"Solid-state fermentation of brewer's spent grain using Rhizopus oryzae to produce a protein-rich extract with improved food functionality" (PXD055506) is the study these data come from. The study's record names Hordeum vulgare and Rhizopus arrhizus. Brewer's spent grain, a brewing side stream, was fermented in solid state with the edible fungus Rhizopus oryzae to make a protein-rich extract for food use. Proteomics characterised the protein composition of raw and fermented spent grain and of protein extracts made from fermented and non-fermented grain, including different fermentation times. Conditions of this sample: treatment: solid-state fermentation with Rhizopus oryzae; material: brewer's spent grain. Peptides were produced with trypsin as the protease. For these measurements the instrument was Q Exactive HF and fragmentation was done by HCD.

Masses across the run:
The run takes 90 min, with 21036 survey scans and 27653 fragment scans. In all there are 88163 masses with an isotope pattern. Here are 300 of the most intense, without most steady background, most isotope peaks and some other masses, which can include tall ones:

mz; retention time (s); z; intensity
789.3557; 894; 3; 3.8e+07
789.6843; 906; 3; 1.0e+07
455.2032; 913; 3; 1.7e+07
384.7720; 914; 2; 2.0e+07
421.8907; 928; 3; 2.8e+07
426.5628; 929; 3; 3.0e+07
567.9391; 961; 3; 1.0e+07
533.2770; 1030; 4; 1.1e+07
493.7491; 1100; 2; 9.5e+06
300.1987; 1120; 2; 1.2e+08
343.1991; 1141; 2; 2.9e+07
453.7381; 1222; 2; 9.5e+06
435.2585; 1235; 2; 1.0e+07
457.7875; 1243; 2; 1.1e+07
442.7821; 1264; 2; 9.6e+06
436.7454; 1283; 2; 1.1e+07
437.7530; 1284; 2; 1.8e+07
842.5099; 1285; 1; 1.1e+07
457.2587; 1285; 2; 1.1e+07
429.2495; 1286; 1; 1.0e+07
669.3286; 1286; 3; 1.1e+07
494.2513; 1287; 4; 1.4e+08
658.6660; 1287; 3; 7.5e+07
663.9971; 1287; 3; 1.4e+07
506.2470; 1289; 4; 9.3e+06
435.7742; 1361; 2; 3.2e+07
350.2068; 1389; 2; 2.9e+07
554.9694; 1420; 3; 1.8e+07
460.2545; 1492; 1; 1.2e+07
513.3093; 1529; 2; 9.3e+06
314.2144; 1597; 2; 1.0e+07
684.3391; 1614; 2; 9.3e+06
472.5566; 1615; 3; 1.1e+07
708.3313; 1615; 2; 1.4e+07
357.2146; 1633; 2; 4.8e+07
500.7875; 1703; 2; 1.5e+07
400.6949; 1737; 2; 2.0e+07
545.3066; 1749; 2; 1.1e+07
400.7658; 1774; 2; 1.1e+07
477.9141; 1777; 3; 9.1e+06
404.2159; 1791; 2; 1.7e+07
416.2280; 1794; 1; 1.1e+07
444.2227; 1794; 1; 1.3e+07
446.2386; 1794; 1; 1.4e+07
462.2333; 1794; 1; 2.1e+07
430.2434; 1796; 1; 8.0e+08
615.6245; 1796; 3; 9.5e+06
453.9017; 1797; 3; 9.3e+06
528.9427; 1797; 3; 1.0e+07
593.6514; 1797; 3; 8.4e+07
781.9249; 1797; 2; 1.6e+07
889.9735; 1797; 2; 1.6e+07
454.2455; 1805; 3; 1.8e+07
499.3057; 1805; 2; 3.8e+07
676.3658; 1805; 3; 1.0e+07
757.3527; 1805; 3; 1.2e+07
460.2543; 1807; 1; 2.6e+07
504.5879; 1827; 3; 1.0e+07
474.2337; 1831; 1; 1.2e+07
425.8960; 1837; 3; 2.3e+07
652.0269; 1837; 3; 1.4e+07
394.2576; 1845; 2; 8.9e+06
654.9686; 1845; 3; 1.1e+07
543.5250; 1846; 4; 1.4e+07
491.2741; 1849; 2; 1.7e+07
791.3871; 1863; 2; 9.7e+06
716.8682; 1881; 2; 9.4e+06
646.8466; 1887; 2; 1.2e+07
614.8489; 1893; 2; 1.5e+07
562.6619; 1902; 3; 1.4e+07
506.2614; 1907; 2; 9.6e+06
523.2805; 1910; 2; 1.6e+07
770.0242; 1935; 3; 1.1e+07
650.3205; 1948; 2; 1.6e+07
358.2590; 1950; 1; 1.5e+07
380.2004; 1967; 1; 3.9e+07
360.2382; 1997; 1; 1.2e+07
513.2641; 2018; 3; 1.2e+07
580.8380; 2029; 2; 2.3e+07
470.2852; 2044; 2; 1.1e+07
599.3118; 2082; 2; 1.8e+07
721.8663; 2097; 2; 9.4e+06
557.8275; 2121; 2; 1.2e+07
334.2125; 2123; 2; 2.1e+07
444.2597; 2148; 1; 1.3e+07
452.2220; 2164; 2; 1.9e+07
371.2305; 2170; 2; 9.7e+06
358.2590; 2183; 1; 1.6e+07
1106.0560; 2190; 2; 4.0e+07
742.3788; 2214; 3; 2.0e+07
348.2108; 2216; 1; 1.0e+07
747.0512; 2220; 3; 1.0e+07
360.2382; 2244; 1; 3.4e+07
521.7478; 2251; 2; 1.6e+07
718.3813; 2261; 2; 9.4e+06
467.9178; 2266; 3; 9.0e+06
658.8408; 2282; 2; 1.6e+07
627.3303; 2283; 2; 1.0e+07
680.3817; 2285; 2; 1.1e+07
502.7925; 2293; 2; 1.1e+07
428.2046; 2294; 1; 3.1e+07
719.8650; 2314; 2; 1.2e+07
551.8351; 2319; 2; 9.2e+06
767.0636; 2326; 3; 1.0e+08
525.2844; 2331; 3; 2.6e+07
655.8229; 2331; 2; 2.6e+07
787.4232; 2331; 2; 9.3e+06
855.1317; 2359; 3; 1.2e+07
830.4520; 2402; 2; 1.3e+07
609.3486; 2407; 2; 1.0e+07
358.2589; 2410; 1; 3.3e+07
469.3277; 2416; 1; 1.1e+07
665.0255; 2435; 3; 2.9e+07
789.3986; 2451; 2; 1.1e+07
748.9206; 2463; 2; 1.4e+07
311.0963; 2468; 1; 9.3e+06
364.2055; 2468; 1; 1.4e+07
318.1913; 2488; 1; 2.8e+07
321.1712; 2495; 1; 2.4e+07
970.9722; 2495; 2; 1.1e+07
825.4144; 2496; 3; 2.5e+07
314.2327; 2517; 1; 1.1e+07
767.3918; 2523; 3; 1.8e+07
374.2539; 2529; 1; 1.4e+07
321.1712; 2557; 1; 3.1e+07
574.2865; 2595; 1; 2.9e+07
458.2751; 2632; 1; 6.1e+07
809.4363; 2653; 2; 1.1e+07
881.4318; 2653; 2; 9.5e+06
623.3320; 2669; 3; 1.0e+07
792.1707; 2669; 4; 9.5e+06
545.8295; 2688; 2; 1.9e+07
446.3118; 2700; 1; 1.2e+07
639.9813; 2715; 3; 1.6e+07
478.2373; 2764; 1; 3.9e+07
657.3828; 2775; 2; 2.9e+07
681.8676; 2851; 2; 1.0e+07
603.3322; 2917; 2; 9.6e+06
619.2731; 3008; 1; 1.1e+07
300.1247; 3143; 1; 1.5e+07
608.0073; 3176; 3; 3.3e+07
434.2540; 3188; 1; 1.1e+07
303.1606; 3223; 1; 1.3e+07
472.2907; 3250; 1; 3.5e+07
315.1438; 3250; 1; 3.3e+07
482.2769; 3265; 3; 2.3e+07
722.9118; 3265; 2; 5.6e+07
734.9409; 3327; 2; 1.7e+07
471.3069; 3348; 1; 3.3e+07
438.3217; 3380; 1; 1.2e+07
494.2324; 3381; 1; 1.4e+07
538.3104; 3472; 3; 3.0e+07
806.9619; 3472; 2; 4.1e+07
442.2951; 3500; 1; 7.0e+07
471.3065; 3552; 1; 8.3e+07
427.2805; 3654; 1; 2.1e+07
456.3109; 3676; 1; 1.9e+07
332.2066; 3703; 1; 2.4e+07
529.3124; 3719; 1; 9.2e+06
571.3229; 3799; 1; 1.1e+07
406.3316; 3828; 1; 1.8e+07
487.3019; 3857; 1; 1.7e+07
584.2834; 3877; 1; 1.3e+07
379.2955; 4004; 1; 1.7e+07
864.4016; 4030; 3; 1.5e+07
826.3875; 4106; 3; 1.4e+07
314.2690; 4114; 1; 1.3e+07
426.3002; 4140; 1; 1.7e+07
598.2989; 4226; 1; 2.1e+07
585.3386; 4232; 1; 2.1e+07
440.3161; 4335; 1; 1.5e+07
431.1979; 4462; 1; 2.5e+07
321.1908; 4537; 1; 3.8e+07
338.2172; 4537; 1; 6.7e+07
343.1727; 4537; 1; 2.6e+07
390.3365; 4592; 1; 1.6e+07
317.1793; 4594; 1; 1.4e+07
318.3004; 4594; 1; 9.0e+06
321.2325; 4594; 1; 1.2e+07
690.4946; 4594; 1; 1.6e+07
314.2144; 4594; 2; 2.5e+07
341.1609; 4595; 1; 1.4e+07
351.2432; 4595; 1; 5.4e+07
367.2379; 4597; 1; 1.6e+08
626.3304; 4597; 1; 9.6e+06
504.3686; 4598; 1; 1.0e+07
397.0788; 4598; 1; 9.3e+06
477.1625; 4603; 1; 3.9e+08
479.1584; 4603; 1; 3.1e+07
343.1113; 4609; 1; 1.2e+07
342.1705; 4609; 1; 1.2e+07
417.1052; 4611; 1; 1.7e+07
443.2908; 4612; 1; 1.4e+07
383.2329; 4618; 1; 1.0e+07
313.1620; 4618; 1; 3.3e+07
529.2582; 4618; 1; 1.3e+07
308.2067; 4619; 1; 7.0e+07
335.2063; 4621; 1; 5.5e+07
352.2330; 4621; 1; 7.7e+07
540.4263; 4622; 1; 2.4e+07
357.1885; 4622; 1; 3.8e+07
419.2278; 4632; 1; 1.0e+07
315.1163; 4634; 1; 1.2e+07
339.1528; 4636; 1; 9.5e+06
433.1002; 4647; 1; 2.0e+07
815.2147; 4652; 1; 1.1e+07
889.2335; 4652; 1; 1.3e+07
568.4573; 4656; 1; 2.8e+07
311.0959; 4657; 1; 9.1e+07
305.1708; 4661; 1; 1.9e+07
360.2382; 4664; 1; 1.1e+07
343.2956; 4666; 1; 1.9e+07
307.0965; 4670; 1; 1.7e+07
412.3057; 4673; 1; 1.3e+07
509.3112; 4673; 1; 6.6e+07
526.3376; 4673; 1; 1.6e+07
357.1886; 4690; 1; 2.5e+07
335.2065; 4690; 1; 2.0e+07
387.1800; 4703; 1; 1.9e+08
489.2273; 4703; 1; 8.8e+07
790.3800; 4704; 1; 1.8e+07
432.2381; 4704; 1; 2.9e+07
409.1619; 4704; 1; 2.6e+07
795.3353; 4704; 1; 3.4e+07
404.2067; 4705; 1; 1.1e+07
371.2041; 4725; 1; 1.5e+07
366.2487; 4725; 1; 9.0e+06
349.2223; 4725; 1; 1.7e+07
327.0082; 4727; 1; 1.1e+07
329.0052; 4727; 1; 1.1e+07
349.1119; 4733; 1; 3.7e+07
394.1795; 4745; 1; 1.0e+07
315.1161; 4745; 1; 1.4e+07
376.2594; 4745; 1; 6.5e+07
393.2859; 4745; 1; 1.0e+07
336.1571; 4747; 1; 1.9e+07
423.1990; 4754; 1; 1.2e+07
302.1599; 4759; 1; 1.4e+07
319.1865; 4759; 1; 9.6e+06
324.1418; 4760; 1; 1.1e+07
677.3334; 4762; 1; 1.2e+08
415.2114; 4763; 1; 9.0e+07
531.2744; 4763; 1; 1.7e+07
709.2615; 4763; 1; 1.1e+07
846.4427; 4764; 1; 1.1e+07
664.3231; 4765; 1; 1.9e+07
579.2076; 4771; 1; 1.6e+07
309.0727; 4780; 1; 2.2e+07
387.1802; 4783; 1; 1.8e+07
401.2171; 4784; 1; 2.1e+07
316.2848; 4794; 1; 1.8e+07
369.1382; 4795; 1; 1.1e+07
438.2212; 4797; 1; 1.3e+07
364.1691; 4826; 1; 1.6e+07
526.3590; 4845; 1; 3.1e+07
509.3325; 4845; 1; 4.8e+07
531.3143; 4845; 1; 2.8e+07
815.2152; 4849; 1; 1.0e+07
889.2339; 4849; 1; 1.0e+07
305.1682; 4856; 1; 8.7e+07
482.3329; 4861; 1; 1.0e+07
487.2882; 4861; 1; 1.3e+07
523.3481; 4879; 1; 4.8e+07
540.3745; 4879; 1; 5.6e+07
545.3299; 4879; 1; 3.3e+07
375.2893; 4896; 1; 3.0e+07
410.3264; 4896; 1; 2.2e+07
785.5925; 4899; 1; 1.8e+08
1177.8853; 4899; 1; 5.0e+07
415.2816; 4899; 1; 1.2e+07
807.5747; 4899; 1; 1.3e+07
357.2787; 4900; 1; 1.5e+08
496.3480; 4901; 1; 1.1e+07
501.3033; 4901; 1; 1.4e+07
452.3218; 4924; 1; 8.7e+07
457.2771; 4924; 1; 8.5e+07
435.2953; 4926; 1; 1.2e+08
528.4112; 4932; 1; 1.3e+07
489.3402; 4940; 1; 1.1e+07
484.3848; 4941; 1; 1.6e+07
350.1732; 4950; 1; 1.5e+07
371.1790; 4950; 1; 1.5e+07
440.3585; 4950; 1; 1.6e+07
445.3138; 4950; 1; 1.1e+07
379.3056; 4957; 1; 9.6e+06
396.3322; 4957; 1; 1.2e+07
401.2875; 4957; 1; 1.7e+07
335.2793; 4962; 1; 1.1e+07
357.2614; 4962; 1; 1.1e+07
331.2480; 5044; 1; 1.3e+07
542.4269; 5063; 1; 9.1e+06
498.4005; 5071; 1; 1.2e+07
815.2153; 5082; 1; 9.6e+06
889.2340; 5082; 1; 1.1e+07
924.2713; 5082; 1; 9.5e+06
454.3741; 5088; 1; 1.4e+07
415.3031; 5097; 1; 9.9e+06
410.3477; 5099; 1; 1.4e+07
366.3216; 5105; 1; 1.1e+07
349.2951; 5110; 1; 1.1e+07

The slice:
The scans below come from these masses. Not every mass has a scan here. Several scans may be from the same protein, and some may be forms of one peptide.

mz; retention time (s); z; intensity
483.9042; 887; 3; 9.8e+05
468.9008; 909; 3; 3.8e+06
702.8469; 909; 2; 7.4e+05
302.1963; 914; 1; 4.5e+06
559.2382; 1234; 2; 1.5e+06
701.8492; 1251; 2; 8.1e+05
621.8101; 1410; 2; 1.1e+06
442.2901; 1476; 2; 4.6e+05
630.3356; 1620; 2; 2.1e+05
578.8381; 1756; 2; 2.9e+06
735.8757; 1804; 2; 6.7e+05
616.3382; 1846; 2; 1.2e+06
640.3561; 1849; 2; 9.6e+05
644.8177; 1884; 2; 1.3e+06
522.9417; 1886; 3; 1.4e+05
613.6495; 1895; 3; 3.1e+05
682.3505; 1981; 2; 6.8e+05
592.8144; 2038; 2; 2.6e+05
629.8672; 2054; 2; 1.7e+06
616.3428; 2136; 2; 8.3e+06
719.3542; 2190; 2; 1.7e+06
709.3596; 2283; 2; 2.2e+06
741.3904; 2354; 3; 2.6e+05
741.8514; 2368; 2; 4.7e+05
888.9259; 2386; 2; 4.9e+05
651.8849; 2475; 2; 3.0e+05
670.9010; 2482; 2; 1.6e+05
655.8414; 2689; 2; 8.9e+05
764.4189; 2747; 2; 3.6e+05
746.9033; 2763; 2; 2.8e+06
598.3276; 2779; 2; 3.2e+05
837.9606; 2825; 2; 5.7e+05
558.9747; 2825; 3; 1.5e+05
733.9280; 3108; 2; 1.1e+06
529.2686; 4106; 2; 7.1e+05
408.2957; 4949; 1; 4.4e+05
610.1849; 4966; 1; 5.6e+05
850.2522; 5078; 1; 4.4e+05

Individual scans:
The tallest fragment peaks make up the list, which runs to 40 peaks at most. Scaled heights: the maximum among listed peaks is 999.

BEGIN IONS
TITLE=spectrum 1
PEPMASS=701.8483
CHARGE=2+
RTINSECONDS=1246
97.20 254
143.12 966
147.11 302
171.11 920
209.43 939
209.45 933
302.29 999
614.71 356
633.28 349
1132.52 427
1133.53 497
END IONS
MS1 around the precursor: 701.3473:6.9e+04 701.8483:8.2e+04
Fragment ions: 147.11: y1 +K, 633.28: y5, 1132.52: y10, 171.11: b2 +AV, 143.12: a2, 1133.53: y10 iso1
ID: AVVGEEALNQEDK via the M+1 peak - highly likely, 90%
Protein: Vacuolar proton pump subunit B (G6F51_008970, A0A9P7BSX9)

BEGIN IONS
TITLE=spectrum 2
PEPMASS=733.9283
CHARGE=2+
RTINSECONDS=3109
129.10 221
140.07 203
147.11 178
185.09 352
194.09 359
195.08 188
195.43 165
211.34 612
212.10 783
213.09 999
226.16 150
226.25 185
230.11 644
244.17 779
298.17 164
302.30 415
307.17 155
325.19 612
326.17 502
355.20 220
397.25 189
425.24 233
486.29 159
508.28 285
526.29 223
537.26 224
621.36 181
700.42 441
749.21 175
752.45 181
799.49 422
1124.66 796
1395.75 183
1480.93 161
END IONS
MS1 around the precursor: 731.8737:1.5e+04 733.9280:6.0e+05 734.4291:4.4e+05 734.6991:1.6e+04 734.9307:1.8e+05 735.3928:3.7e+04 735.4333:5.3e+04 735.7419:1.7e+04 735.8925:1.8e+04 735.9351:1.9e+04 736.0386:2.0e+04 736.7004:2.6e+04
Fragment ions: 147.11: y1 +K, 244.17: y2 +P, 486.29: y4 +LE, 700.42: y6 +TI, 799.49: y7 +V, 1124.66: y10 +PDI, 230.11: b2 +QT, 129.10: y1-H2O, 226.16: y2-H2O, 355.20: y3-H2O, 212.10: b2-H2O, 213.09: b2-NH3, 325.19: b3-H2O, 326.17: b3-NH3, 537.26: b5-H2O, 526.29: int PDIVT
ID: QTLPDIVTILEPK - almost certain, 99%
Protein: 40S ribosomal protein S3 (G6F51_004335, A0A9P7BSK9)

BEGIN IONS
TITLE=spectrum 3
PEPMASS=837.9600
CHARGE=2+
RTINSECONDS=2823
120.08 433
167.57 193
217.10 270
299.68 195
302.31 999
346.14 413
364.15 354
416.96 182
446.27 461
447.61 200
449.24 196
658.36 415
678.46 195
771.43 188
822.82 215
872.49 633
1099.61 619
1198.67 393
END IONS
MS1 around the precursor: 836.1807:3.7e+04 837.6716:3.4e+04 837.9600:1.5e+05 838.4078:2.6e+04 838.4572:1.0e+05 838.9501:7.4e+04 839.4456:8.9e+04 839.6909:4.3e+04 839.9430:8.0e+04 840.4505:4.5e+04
Fragment ions: 446.27: y4, 658.36: y6 +PD, 771.43: y7 +L, 872.49: y8 +T, 1099.61: y10 +NL, 1198.67: y11 +V, 364.15: b3 +FSE, 217.10: b2-H2O, 346.14: b3-H2O, 120.08: imm. F
ID: FSEIVNLTLPDGTIR - almost certain, 99%
Protein: Vacuolar proton pump subunit B (G6F51_008970, A0A9P7BSX9)

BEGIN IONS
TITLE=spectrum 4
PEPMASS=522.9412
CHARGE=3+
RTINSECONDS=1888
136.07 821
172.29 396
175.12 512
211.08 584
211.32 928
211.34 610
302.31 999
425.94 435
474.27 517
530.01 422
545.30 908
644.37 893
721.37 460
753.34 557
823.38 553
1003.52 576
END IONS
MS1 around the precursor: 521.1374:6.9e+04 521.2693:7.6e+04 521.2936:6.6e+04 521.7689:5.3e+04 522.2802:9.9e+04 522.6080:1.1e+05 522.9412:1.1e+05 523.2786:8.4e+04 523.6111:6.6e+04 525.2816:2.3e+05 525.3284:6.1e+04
Fragment ions: 175.12: y1 +R, 474.27: y4 +GIE, 545.30: y5 +A, 644.37: y6 +V, 823.38: b7, 136.07: imm. Y
ID: DRPYGYAVVAGIER via the M+1 peak - highly likely, 90%
Protein: Small ribosomal subunit protein uS2 (RPS0, A0A9P7BVV6)

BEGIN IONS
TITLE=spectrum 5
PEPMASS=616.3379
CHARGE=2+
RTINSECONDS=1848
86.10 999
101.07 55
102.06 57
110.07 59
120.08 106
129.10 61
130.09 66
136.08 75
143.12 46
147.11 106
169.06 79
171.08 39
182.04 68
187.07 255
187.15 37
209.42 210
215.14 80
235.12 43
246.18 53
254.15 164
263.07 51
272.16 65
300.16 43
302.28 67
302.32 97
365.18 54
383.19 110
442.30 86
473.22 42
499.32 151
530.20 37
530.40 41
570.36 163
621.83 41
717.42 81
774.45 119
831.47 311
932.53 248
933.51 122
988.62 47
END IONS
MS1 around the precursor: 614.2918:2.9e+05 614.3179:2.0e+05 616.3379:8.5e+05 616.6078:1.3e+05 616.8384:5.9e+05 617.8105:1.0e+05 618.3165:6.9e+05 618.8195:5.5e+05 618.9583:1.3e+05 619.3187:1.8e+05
Fragment ions: 147.11: y1 +K, 246.18: y2 +V, 442.30: y4 +PV, 499.32: y5 +G, 570.36: y6 +A, 717.42: y7 +F, 774.45: y8 +G, 831.47: y9 +G, 932.53: y10 +T, 187.07: b2 +EG, 300.16: b3 +I, 129.10: y1-H2O, 130.09: y1-NH3, 169.06: b2-H2O, 383.19: b4-H2O, 102.06: a1, 272.16: a3, 187.15: int IT-CO, 215.14: int IT, 254.15: int GPV, 86.10: imm. L/I, 120.08: imm. F
ID: EGITGGFAGPVVK - almost certain, 99%
Protein: Uncharacterized protein (G6F64_008581, A0A9P6X4S2)

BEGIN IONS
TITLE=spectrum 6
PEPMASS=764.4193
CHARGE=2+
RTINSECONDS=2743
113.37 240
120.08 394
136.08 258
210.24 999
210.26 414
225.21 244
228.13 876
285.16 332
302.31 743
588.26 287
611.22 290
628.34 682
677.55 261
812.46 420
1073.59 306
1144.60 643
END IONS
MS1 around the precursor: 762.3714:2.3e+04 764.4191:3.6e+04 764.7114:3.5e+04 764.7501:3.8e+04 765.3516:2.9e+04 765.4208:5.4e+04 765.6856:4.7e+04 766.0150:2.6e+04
Fragment ions: 628.34: y5, 812.46: y7 +AI, 1073.59: y9 +NF, 1144.60: y10 +A, 228.13: b2 +NL, 285.16: b3 +G, 120.08: imm. F
ID: NLGVANFAIPNLER - highly likely, 90%
Protein: NADP-dependent oxidoreductase domain-containing protein (G6F64_003137, A0A9P7BV80)

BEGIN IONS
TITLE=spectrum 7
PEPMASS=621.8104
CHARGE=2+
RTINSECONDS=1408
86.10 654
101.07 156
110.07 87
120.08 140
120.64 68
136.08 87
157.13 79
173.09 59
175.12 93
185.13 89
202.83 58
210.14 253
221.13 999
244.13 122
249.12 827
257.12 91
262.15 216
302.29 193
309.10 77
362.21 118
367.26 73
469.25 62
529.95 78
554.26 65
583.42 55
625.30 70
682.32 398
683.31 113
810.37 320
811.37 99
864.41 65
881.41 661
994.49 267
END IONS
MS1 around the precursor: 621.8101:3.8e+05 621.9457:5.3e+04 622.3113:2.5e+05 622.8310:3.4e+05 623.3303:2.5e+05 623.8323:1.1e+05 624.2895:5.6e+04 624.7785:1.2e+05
Fragment ions: 175.12: y1 +R, 262.15: y2 +S, 554.26: y4 +YE, 625.30: y5 +A, 682.32: y6 +G, 810.37: y7 +Q, 881.41: y8 +A, 994.49: y9 +I, 249.12: b2 +TF, 362.21: b3 +I, 221.13: a2, 157.13: int IA-CO, 185.13: int IA, 257.12: int AQG, 86.10: imm. L/I, 101.07: imm. Q, 120.08: imm. F, 136.08: imm. Y
ID: TFIAQGAYESR - almost certain, 99%
Protein: Vacuolar proton pump subunit B (G6F51_008970, A0A9P7BSX9)

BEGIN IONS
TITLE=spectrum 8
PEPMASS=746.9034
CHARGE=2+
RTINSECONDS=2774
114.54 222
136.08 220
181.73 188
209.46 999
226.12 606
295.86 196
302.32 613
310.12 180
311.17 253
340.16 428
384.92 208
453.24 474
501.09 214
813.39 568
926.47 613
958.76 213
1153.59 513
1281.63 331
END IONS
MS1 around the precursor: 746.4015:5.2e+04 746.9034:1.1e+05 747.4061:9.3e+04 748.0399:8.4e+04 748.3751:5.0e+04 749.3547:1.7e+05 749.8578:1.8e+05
Fragment ions: 813.39: y6, 926.47: y7 +L, 1153.59: y9 +NI, 453.24: b4, 340.16: int PQN, 136.08: imm. Y
ID: IPQNILAEFYQR via the M+1 peak - highly likely, 90%
Protein: Vacuolar proton pump subunit B (G6F51_008970, A0A9P7BSX9)

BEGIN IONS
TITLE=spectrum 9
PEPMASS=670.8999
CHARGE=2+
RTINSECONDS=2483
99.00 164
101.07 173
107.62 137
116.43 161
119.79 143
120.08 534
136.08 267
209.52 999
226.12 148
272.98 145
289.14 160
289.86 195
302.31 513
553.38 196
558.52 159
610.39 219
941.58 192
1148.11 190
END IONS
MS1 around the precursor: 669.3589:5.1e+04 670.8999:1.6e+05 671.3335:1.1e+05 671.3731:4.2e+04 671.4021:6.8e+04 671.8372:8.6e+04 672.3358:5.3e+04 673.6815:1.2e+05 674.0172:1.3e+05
Fragment ions: 553.38: y5, 610.39: y6 +G, 941.58: y9 +FLA, 101.07: a1, 226.12: int AGP, 120.08: imm. F
ID: QGTIFLAGPPLVK - highly likely, 90%
Protein: methylcrotonoyl-CoA carboxylase (G6F64_004220, A0A9P6XD48)

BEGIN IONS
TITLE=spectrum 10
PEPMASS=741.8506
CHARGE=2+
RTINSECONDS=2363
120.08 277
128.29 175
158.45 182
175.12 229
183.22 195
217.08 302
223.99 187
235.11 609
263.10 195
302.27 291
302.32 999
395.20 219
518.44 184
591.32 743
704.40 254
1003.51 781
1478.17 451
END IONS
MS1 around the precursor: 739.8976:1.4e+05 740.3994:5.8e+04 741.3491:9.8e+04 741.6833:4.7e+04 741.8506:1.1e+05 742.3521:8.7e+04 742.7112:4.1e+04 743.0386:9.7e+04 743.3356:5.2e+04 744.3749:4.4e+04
Fragment ions: 175.12: y1 +R, 395.20: y3 +YG, 591.32: y5 +PV, 704.40: y6 +I, 1003.51: y9 +PSD, 263.10: b2 +DF, 235.11: a2, 217.08: int DT, 120.08: imm. F
ID: DFDTPSDIPVYGR via the M+1 peak - almost certain, 99%
Protein: DUF1688 domain-containing protein (G6F51_006462, A0A9P6YBN9)

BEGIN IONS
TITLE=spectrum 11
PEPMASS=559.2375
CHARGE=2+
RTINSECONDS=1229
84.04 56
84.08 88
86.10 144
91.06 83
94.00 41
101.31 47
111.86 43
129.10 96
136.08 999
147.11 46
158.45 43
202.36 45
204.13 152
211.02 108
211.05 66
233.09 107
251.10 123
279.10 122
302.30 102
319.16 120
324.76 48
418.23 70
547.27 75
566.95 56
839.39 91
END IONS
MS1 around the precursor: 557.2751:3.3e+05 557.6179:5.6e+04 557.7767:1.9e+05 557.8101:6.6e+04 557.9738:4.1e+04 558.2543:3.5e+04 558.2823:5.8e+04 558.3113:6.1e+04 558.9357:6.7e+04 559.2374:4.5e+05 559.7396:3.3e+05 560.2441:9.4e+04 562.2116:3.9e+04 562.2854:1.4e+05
Fragment ions: 147.11: y1 +K, 204.13: y2 +G, 319.16: y3 +D, 418.23: y4 +V, 547.27: y5 +E, 839.39: y7 +YE, 279.10: b2 +YD, 129.10: y1-H2O, 251.10: a2, 84.04: imm. E-H2O, 84.08: imm. K-NH3, 136.08: imm. Y
ID: YDYEEVDGK - almost certain, 99%
Protein: phosphoglucomutase (alpha-D-glucose-1,6-bisphosphate-dependent) (G6F64_001769, A0A9P6XHH4)

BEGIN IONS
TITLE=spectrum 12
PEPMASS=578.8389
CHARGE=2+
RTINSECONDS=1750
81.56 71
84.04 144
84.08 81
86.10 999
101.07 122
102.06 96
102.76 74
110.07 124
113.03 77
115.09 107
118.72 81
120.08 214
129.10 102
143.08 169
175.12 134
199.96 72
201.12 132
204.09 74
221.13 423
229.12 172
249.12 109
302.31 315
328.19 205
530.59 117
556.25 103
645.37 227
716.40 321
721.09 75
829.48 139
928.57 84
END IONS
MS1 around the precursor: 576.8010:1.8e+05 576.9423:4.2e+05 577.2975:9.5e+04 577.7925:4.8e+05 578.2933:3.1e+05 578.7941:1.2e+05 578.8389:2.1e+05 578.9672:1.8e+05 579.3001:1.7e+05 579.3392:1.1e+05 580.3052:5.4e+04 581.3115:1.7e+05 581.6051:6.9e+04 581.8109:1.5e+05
Fragment ions: 175.12: y1 +R, 645.37: y6, 716.40: y7 +A, 829.48: y8 +I, 928.57: y9 +V, 229.12: b2 +LD, 328.19: b3 +V, 201.12: a2, 86.10: imm. L/I
ID: LDVIAGNVVTR - almost certain, 99%
Protein: IMP dehydrogenase/GMP reductase domain-containing protein (G6F64_013721, A0A9P6WUT6)

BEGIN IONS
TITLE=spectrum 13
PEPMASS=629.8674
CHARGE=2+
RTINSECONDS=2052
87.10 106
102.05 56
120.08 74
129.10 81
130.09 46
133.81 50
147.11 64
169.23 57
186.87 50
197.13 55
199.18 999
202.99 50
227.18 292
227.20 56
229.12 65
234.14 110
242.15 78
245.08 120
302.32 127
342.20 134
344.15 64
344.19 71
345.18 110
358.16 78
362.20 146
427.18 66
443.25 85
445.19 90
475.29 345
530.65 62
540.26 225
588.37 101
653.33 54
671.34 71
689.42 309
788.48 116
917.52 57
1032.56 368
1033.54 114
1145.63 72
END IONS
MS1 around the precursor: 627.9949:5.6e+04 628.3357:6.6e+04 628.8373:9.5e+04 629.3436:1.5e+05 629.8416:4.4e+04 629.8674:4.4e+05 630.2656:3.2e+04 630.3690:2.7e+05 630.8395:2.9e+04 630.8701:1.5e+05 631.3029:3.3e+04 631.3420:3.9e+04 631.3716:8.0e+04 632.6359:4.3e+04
Fragment ions: 147.11: y1 +K, 234.14: y2 +S, 362.20: y3 +Q, 475.29: y4 +I, 588.37: y5 +I, 689.42: y6 +T, 788.48: y7 +V, 917.52: y8 +E, 1032.56: y9 +D, 1145.63: y10 +L, 227.18: b2 +IL, 342.20: b3 +D, 129.10: y1-H2O, 130.09: y1-NH3, 344.19: y3-H2O, 345.18: y3-NH3, 199.18: a2, 229.12: int LD, 242.15: int IQ, 245.08: int DE, 344.15: int DEV, 358.16: int LDE, 443.25: int EVTI, 445.19: int DEVT, 102.05: imm. E
ID: ILDEVTIIQSK - almost certain, 99%
Protein: 40S ribosomal protein S17 (G6F64_003165, A0A9P6XEU2)

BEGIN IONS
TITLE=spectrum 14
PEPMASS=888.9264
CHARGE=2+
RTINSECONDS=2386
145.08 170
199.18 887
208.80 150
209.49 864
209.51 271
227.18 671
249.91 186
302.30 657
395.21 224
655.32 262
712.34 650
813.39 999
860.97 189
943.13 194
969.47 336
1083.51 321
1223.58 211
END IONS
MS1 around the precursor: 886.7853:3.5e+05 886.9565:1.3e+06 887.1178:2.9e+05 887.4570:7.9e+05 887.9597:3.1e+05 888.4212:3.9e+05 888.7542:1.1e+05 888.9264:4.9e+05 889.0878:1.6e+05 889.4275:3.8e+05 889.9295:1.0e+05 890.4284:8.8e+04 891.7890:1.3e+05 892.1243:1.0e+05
Fragment ions: 395.21: y3 +GYR, 655.32: y5 +PY, 712.34: y6 +G, 813.39: y7 +T, 969.47: y9 +GV, 1083.51: y10 +N, 227.18: b2 +IL, 1223.58: y12-CH4SO, 199.18: a2
ID: ILFDGM[Oxidation]NGVTGPYGYR via the M+1 peak - highly likely, 90%
Protein: phosphoglucomutase (alpha-D-glucose-1,6-bisphosphate-dependent) (G6F64_001769, A0A9P6XHH4)

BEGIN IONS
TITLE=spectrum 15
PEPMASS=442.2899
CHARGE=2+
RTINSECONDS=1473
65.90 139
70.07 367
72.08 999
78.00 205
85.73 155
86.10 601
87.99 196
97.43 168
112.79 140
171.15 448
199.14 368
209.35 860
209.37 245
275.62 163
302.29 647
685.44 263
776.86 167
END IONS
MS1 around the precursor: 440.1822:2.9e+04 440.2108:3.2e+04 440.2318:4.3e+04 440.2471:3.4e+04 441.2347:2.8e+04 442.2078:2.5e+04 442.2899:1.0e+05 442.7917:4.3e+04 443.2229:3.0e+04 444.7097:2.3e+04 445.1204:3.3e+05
Fragment ions: 685.44: y6, 199.14: b2 +VV, 171.15: a2, 72.08: imm. V, 86.10: imm. L/I
ID: VVVILQGR - about even, 60%
Protein: Small ribosomal subunit protein uS2 (RPS0, A0A9P7BVV6), if the peptide is right

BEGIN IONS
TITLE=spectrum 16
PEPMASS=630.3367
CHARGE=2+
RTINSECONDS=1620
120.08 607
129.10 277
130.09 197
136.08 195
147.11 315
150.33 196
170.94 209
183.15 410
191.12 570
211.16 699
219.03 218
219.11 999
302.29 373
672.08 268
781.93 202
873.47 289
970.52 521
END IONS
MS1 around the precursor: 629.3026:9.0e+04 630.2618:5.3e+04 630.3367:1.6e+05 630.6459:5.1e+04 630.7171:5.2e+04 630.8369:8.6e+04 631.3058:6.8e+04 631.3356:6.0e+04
Fragment ions: 147.11: y1 +K, 873.47: y8, 970.52: y9 +P, 219.11: b2 +AF, 129.10: y1-H2O, 130.09: y1-NH3, 191.12: a2, 120.08: imm. F
ID: AFAPLQDSPSVK - highly likely, 90%
Protein: Peptidase M1 leukotriene A4 hydrolase/aminopeptidase C-terminal domain-containing protein (G6F64_006692, A0A9P6X8V5)

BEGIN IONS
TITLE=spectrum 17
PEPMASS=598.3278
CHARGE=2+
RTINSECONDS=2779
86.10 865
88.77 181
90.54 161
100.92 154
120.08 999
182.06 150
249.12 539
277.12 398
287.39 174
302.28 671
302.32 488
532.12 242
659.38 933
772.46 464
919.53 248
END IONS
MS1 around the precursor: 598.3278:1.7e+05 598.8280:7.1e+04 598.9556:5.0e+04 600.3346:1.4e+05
Fragment ions: 659.38: y6, 772.46: y7 +L, 919.53: y8 +F, 277.12: b2 +EF, 249.12: a2, 86.10: imm. L/I, 120.08: imm. F
ID: EFFLGLNSIR - highly likely, 85%
Protein: DUF1688 domain-containing protein (G6F51_006462, A0A9P6YBN9)

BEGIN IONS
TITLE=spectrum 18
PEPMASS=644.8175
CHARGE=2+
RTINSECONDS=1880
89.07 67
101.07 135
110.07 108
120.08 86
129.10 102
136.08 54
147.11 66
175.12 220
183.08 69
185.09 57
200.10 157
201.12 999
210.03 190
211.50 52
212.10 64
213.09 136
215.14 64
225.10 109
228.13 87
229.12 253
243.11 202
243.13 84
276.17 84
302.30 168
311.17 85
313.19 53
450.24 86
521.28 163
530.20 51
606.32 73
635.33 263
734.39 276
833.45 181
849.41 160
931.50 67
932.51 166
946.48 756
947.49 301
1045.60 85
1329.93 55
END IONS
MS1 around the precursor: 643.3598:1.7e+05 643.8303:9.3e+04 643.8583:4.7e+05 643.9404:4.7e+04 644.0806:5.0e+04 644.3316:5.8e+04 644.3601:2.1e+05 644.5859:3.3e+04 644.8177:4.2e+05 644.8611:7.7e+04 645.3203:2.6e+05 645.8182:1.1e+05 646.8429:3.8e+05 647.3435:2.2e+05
Fragment ions: 175.12: y1 +R, 450.24: y3 +FQ, 521.28: y4 +A, 635.33: y5 +N, 734.39: y6 +V, 849.41: y7 +D, 946.48: y8 +P, 229.12: b2 +DL, 201.12: a2, 185.09: int PD-CO, 212.10: int NP, 213.09: int PD, 228.13: int LN, 101.07: imm. Q, 120.08: imm. F
ID: DLNPDVNAFQR - almost certain, 99%
Protein: V-type proton ATPase subunit a (G6F64_008521, A0A9P7BPY1)

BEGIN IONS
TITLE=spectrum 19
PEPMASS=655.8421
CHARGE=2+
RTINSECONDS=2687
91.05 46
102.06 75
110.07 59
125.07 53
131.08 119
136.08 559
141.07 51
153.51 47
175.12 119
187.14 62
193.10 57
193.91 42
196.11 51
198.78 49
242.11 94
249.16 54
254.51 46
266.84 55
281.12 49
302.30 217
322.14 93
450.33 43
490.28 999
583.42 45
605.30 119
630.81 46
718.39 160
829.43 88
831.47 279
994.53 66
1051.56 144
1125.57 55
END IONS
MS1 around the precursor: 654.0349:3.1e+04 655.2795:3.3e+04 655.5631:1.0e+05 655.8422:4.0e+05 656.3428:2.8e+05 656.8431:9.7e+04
Fragment ions: 175.12: y1 +R, 490.28: y4 +PFA, 605.30: y5 +D, 718.39: y6 +L, 831.47: y7 +L, 994.53: y8 +Y, 1051.56: y9 +G, 141.07: b2-H2O, 242.11: b3-H2O, 131.08: a2, 322.14: int TGY, 136.08: imm. Y
ID: GTTGYLLDPFAR - almost certain, 99%
Protein: Xaa-Pro aminopeptidase P (G6F51_007886, A0A9P6Y7U3)

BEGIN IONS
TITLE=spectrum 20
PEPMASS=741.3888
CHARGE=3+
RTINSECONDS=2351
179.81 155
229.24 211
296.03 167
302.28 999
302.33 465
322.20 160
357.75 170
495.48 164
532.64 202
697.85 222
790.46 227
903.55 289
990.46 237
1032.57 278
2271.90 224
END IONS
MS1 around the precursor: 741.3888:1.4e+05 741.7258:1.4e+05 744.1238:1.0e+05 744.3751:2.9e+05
Fragment ions: 990.46: y9, 790.46: b6, 903.55: b7 +L
ID: FLRPYLLEAQTDIDAQAEK via the M+1 peak - about even, 60%
Protein: Protein YOP1 (G6F51_004874, A0A9P7CCM0), if the peptide is right

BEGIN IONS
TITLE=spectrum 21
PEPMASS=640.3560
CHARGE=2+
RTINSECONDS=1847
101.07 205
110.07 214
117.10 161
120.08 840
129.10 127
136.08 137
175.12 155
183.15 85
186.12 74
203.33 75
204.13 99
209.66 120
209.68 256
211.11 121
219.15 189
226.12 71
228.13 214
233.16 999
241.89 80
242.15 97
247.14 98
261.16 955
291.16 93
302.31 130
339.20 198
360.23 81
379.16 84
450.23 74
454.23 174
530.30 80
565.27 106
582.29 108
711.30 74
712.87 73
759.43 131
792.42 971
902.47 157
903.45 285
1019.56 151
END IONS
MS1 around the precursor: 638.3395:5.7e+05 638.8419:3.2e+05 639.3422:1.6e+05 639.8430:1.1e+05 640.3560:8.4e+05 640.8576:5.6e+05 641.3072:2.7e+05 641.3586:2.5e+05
Fragment ions: 204.13: y2 +GK, 291.16: y3 +S, 454.23: y4 +Y, 582.29: y5 +Q, 792.42: y7 +PI, 261.16: b2 +IF, 360.23: b3 +V, 129.10: y1-H2O, 186.12: y2-H2O, 902.47: y8-H2O, 903.45: y8-NH3, 233.16: a2, 219.15: int FV-CO, 226.12: int QP, 228.13: int VQ, 242.15: int IQ, 247.14: int FV, 339.20: int QPI, 379.16: int QYS, 101.07: imm. Q, 120.08: imm. F, 136.08: imm. Y
ID: IFVQPIQYSGK - almost certain, 99%
Protein: Xaa-Pro aminopeptidase P (G6F51_007886, A0A9P6Y7U3)

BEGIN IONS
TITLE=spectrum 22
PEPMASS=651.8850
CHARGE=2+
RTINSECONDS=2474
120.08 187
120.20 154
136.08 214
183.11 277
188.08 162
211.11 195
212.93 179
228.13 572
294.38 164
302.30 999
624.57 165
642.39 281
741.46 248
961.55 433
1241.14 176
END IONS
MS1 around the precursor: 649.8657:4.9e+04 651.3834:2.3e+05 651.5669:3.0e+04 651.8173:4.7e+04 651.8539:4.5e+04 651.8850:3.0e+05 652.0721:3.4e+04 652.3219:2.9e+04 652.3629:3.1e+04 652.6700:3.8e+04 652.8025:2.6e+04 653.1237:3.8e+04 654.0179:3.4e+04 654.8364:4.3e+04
Fragment ions: 642.39: y6, 741.46: y7 +V, 961.55: y9 +GY, 228.13: b2 +LN, 211.11: b2-NH3, 136.08: imm. Y
ID: LNLGYVTGVIPR via the M+1 peak - about even, 45%; alternatively LNIGYVTGVIPR via the M+1 peak - about even, 45%
These differ only by I and L, which have the same mass.
Protein: V-type proton ATPase subunit a (G6F64_008521, A0A9P7BPY1)

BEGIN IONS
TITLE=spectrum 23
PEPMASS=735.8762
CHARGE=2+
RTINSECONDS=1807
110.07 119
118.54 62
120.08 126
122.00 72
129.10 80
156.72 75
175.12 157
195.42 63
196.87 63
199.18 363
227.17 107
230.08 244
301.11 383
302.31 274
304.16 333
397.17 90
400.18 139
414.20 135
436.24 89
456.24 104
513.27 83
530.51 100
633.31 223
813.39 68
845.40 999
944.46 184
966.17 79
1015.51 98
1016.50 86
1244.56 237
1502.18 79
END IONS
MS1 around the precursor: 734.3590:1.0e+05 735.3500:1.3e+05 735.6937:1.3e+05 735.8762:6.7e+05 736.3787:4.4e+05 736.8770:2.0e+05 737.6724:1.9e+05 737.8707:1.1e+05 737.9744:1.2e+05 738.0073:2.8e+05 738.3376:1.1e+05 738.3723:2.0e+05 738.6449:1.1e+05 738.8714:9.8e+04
Fragment ions: 175.12: y1 +R, 304.16: y2 +E, 633.31: y5 +TID, 845.40: y7 +PD, 944.46: y8 +V, 1015.51: y9 +A, 1244.56: y11 +ND, 227.17: b2 +LI, 456.24: b4 +ND, 414.20: y7-H2O 2+, 199.18: a2, 230.08: int ND, 301.11: int NDA, 400.18: int NDAV
ID: LINDAVPDTIDER - almost certain, 99%
Protein: Fimbrin (G6F51_007678, A0A9P6Y883)

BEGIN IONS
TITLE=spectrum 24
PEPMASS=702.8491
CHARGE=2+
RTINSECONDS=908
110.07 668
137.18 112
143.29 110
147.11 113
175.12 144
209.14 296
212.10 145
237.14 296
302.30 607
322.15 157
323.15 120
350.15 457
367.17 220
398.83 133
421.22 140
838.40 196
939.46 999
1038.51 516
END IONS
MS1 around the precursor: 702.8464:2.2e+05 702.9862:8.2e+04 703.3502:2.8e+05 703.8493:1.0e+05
Fragment ions: 175.12: y1 +R, 838.40: y7, 939.46: y8 +T, 1038.51: y9 +V, 367.17: b3 +QTH, 212.10: b2-H2O, 350.15: b3-NH3, 209.14: int HV-CO, 237.14: int HV, 110.07: imm. H
ID: QTHVTFTGETQR - highly likely, 90%
Protein: Vacuolar proton pump subunit B (G6F51_008970, A0A9P7BSX9)

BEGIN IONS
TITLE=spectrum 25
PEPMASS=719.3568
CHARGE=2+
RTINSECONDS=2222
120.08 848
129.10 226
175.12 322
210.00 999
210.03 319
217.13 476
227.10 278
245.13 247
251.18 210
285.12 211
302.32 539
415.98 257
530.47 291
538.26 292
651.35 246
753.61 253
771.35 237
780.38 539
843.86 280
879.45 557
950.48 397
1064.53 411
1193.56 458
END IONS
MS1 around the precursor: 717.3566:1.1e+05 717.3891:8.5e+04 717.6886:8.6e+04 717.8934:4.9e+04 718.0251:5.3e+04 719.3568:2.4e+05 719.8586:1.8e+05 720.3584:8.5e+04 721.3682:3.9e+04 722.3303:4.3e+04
Fragment ions: 175.12: y1 +R, 538.26: y4 +YAE, 651.35: y5 +L, 780.38: y6 +E, 879.45: y7 +V, 950.48: y8 +A, 1064.53: y9 +N, 1193.56: y10 +E, 245.13: b2 +FP, 217.13: a2, 227.10: int PE, 120.08: imm. F
ID: FPENAVELYAER - almost certain, 99%
Protein: 40S ribosomal protein S3 (G6F51_004335, A0A9P7BSK9)

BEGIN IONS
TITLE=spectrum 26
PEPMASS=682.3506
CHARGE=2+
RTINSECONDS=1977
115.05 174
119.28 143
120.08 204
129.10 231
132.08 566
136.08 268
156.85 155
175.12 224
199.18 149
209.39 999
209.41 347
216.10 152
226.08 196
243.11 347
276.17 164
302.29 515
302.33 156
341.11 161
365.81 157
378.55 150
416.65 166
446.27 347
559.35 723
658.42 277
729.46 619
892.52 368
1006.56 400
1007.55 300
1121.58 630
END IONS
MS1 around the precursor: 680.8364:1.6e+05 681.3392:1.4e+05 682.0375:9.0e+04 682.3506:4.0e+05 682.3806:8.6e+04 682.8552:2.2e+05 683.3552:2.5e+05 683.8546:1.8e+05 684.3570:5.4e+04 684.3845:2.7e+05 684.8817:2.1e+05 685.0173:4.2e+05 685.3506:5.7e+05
Fragment ions: 175.12: y1 +R, 276.17: y2 +T, 446.27: y4 +GL, 559.35: y5 +L, 658.42: y6 +V, 729.46: y7 +A, 892.52: y8 +Y, 1006.56: y9 +N, 1121.58: y10 +D, 243.11: b2 +NQ, 226.08: b2-NH3, 341.11: b3-NH3, 136.08: imm. Y
ID: NQDNYAVLGLTR - almost certain, 99%
Protein: J domain-containing protein (G6F64_007192, A0A9P6X798)

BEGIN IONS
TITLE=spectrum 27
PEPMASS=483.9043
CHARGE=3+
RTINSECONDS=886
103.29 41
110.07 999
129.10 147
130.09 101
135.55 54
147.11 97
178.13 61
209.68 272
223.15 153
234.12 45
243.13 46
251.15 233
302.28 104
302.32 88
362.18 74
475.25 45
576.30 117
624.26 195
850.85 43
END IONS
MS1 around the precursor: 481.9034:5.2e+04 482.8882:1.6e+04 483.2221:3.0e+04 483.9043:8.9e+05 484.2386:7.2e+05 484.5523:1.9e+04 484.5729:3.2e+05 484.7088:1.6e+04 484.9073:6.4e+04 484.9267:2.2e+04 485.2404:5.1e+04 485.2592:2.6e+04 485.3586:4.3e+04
Fragment ions: 147.11: y1 +K, 475.25: y4 +AQE, 576.30: y5 +T, 251.15: b2 +HL, 624.26: b5 +EED, 129.10: y1-H2O, 130.09: y1-NH3, 362.18: b3-H2O, 223.15: a2, 243.13: int LE, 110.07: imm. H
ID: HLEEDLHTAQEK - highly likely, 90%
Protein: Tropomyosin (G6F64_010283, A0A9P6X1C8)

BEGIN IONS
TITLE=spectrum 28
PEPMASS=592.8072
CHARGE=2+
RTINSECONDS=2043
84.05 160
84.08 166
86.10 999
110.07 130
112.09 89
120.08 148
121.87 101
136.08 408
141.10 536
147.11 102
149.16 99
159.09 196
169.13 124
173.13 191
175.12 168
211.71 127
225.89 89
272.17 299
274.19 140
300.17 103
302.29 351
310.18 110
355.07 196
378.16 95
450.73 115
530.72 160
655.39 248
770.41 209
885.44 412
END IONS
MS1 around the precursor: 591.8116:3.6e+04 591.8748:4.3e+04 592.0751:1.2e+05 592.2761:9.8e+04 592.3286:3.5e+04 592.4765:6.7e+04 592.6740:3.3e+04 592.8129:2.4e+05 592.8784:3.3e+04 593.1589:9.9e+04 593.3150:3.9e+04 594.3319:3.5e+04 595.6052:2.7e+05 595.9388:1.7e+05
Fragment ions: 175.12: y1 +R, 272.17: y2 +P, 655.39: y6, 770.41: y7 +D, 885.44: y8 +D, 300.17: b2 +LW, 86.10: imm. L/I, 112.09: imm. R-NH3, 159.09: imm. W
ID: LWDDGVINPR - almost certain, 99%
Protein: methylcrotonoyl-CoA carboxylase (G6F64_004220, A0A9P6XD48)

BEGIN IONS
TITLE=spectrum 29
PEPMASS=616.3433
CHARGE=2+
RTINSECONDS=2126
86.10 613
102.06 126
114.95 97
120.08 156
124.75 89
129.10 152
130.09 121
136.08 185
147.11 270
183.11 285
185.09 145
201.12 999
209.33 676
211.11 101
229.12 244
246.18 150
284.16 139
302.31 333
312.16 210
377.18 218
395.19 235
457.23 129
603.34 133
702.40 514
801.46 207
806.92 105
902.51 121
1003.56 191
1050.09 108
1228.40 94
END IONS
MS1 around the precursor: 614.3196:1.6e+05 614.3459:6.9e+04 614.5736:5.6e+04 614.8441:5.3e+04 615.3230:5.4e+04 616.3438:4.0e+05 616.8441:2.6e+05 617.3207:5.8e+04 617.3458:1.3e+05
Fragment ions: 147.11: y1 +K, 246.18: y2 +V, 603.34: y5 +EDI, 702.40: y6 +V, 801.46: y7 +V, 902.51: y8 +T, 1003.56: y9 +T, 229.12: b2 +EV, 129.10: y1-H2O, 130.09: y1-NH3, 211.11: b2-H2O, 312.16: b3-H2O, 102.06: a1, 201.12: a2, 457.23: int VEDI, 86.10: imm. L/I
ID: EVTTVVEDIVK - almost certain, 99%
Protein: Uncharacterized protein (G6F51_011476, A0A9P6XZE9)

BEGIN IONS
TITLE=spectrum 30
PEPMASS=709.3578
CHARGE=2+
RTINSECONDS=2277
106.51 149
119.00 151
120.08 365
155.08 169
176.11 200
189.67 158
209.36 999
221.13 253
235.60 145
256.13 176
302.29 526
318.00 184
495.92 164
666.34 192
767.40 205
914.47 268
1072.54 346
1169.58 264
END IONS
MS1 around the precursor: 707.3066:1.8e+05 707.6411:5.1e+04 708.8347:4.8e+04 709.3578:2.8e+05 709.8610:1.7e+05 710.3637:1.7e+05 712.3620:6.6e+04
Fragment ions: 666.34: y5, 767.40: y6 +T, 914.47: y7 +F, 1072.54: y9 +GT, 1169.58: y10 +P, 221.13: a2, 256.13: int TPG, 120.08: imm. F
ID: FTPGTFTNYITR - highly likely, 90%
Protein: Small ribosomal subunit protein uS2 (RPS0, A0A9P7BVV6)

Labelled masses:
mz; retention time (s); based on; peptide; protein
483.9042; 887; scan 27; HLEEDLHTAQEK; Tropomyosin (A0A9P6X1C8)
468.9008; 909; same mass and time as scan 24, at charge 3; QTHVTFTGETQR; Vacuolar proton pump subunit B (A0A9P7BSX9)
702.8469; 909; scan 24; QTHVTFTGETQR; Vacuolar proton pump subunit B (A0A9P7BSX9)
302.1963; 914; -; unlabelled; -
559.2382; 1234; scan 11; YDYEEVDGK; phosphoglucomutase (alpha-D-glucose-1,6-bisphosphate-dependent) (A0A9P6XHH4)
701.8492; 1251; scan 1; AVVGEEALNQEDK via the M+1 peak; Vacuolar proton pump subunit B (A0A9P7BSX9)
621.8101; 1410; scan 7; TFIAQGAYESR; Vacuolar proton pump subunit B (A0A9P7BSX9)
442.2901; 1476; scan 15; VVVILQGR (uncertain); RPS0, if the peptide is right
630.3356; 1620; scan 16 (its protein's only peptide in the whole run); AFAPLQDSPSVK; Peptidase M1 leukotriene A4 hydrolase/aminopeptidase C-terminal domain-containing protein (A0A9P6X8V5) (rests on one peptide)
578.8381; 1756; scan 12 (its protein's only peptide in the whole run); LDVIAGNVVTR; IMP dehydrogenase/GMP reductase domain-containing protein (A0A9P6WUT6) (rests on one peptide)
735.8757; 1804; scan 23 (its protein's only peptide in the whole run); LINDAVPDTIDER; Fimbrin (A0A9P6Y883) (rests on one peptide)
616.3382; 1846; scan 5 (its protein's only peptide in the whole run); EGITGGFAGPVVK; Uncharacterized protein (A0A9P6X4S2) (rests on one peptide)
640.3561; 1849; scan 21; IFVQPIQYSGK; Xaa-Pro aminopeptidase P (A0A9P6Y7U3)
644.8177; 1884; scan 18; DLNPDVNAFQR; V-type proton ATPase subunit a (A0A9P7BPY1)
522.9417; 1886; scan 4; DRPYGYAVVAGIER via the M+1 peak; RPS0
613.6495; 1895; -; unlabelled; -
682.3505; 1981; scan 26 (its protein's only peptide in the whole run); NQDNYAVLGLTR; J domain-containing protein (A0A9P6X798) (rests on one peptide)
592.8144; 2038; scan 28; LWDDGVINPR; methylcrotonoyl-CoA carboxylase (A0A9P6XD48)
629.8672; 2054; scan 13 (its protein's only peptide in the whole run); ILDEVTIIQSK; 40S ribosomal protein S17 (A0A9P6XEU2) (rests on one peptide)
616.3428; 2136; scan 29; EVTTVVEDIVK; Uncharacterized protein (A0A9P6XZE9)
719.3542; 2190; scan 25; FPENAVELYAER; 40S ribosomal protein S3 (A0A9P7BSK9)
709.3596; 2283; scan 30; FTPGTFTNYITR; RPS0
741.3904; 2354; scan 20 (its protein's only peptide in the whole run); FLRPYLLEAQTDIDAQAEK via the M+1 peak (uncertain); Protein YOP1 (A0A9P7CCM0), if the peptide is right (rests on one peptide)
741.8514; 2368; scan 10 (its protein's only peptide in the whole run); DFDTPSDIPVYGR via the M+1 peak; DUF1688 domain-containing protein (A0A9P6YBN9) (rests on one peptide)
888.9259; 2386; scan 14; ILFDGM[Oxidation]NGVTGPYGYR via the M+1 peak; phosphoglucomutase (alpha-D-glucose-1,6-bisphosphate-dependent) (A0A9P6XHH4)
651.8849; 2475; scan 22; LNLGYVTGVIPR via the M+1 peak (I or L uncertain); V-type proton ATPase subunit a (A0A9P7BPY1)
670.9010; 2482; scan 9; QGTIFLAGPPLVK; methylcrotonoyl-CoA carboxylase (A0A9P6XD48)
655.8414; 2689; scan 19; GTTGYLLDPFAR; Xaa-Pro aminopeptidase P (A0A9P6Y7U3)
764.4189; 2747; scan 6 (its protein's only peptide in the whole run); NLGVANFAIPNLER; NADP-dependent oxidoreductase domain-containing protein (A0A9P7BV80) (rests on one peptide)
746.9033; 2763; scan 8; IPQNILAEFYQR via the M+1 peak; Vacuolar proton pump subunit B (A0A9P7BSX9)
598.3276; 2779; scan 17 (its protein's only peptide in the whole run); EFFLGLNSIR; DUF1688 domain-containing protein (A0A9P6YBN9) (rests on one peptide)
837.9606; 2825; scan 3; FSEIVNLTLPDGTIR; Vacuolar proton pump subunit B (A0A9P7BSX9)
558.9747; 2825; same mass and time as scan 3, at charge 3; FSEIVNLTLPDGTIR; Vacuolar proton pump subunit B (A0A9P7BSX9)
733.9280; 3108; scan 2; QTLPDIVTILEPK; 40S ribosomal protein S3 (A0A9P7BSK9)
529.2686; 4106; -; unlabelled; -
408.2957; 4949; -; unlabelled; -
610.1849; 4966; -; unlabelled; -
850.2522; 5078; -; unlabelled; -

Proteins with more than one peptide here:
- Scans 1, 3, 7, 8 and 24: 5 peptides of Vacuolar proton pump subunit B (G6F51_008970, A0A9P7BSX9). These scans cover residues 51-65, 92-103, 423-435, 447-457 and 481-492 of its 512 residues.
- Scans 2 and 25: 2 peptides of 40S ribosomal protein S3 (G6F51_004335, A0A9P7BSK9). These scans cover residues 81-92 and 204-216 of its 240 residues.
- Scans 4 and 30: 2 peptides of Small ribosomal subunit protein uS2 (RPS0, A0A9P7BVV6). These scans cover residues 35-48 and 228-239 of its 399 residues. Scan 15 may belong here too.
- Scans 9 and 28: 2 peptides of methylcrotonoyl-CoA carboxylase (G6F64_004220, A0A9P6XD48). These scans cover residues 245-257 and 535-544 of its 634 residues.
- Scans 10 and 17: 2 peptides of DUF1688 domain-containing protein (G6F51_006462, A0A9P6YBN9). These scans cover residues 12-21 and 60-72 of its 451 residues.
- Scans 11 and 14: 2 peptides of phosphoglucomutase (alpha-D-glucose-1,6-bisphosphate-dependent) (G6F64_001769, A0A9P6XHH4). These scans cover residues 216-231 and 428-436 of its 558 residues.
- Scans 18 and 22: 2 peptides of V-type proton ATPase subunit a (G6F64_008521, A0A9P7BPY1). These scans cover residues 41-51 and 177-188 of its 820 residues.
- Scans 19 and 21: 2 peptides of Xaa-Pro aminopeptidase P (G6F51_007886, A0A9P6Y7U3). These scans cover residues 161-171 and 448-459 of its 604 residues.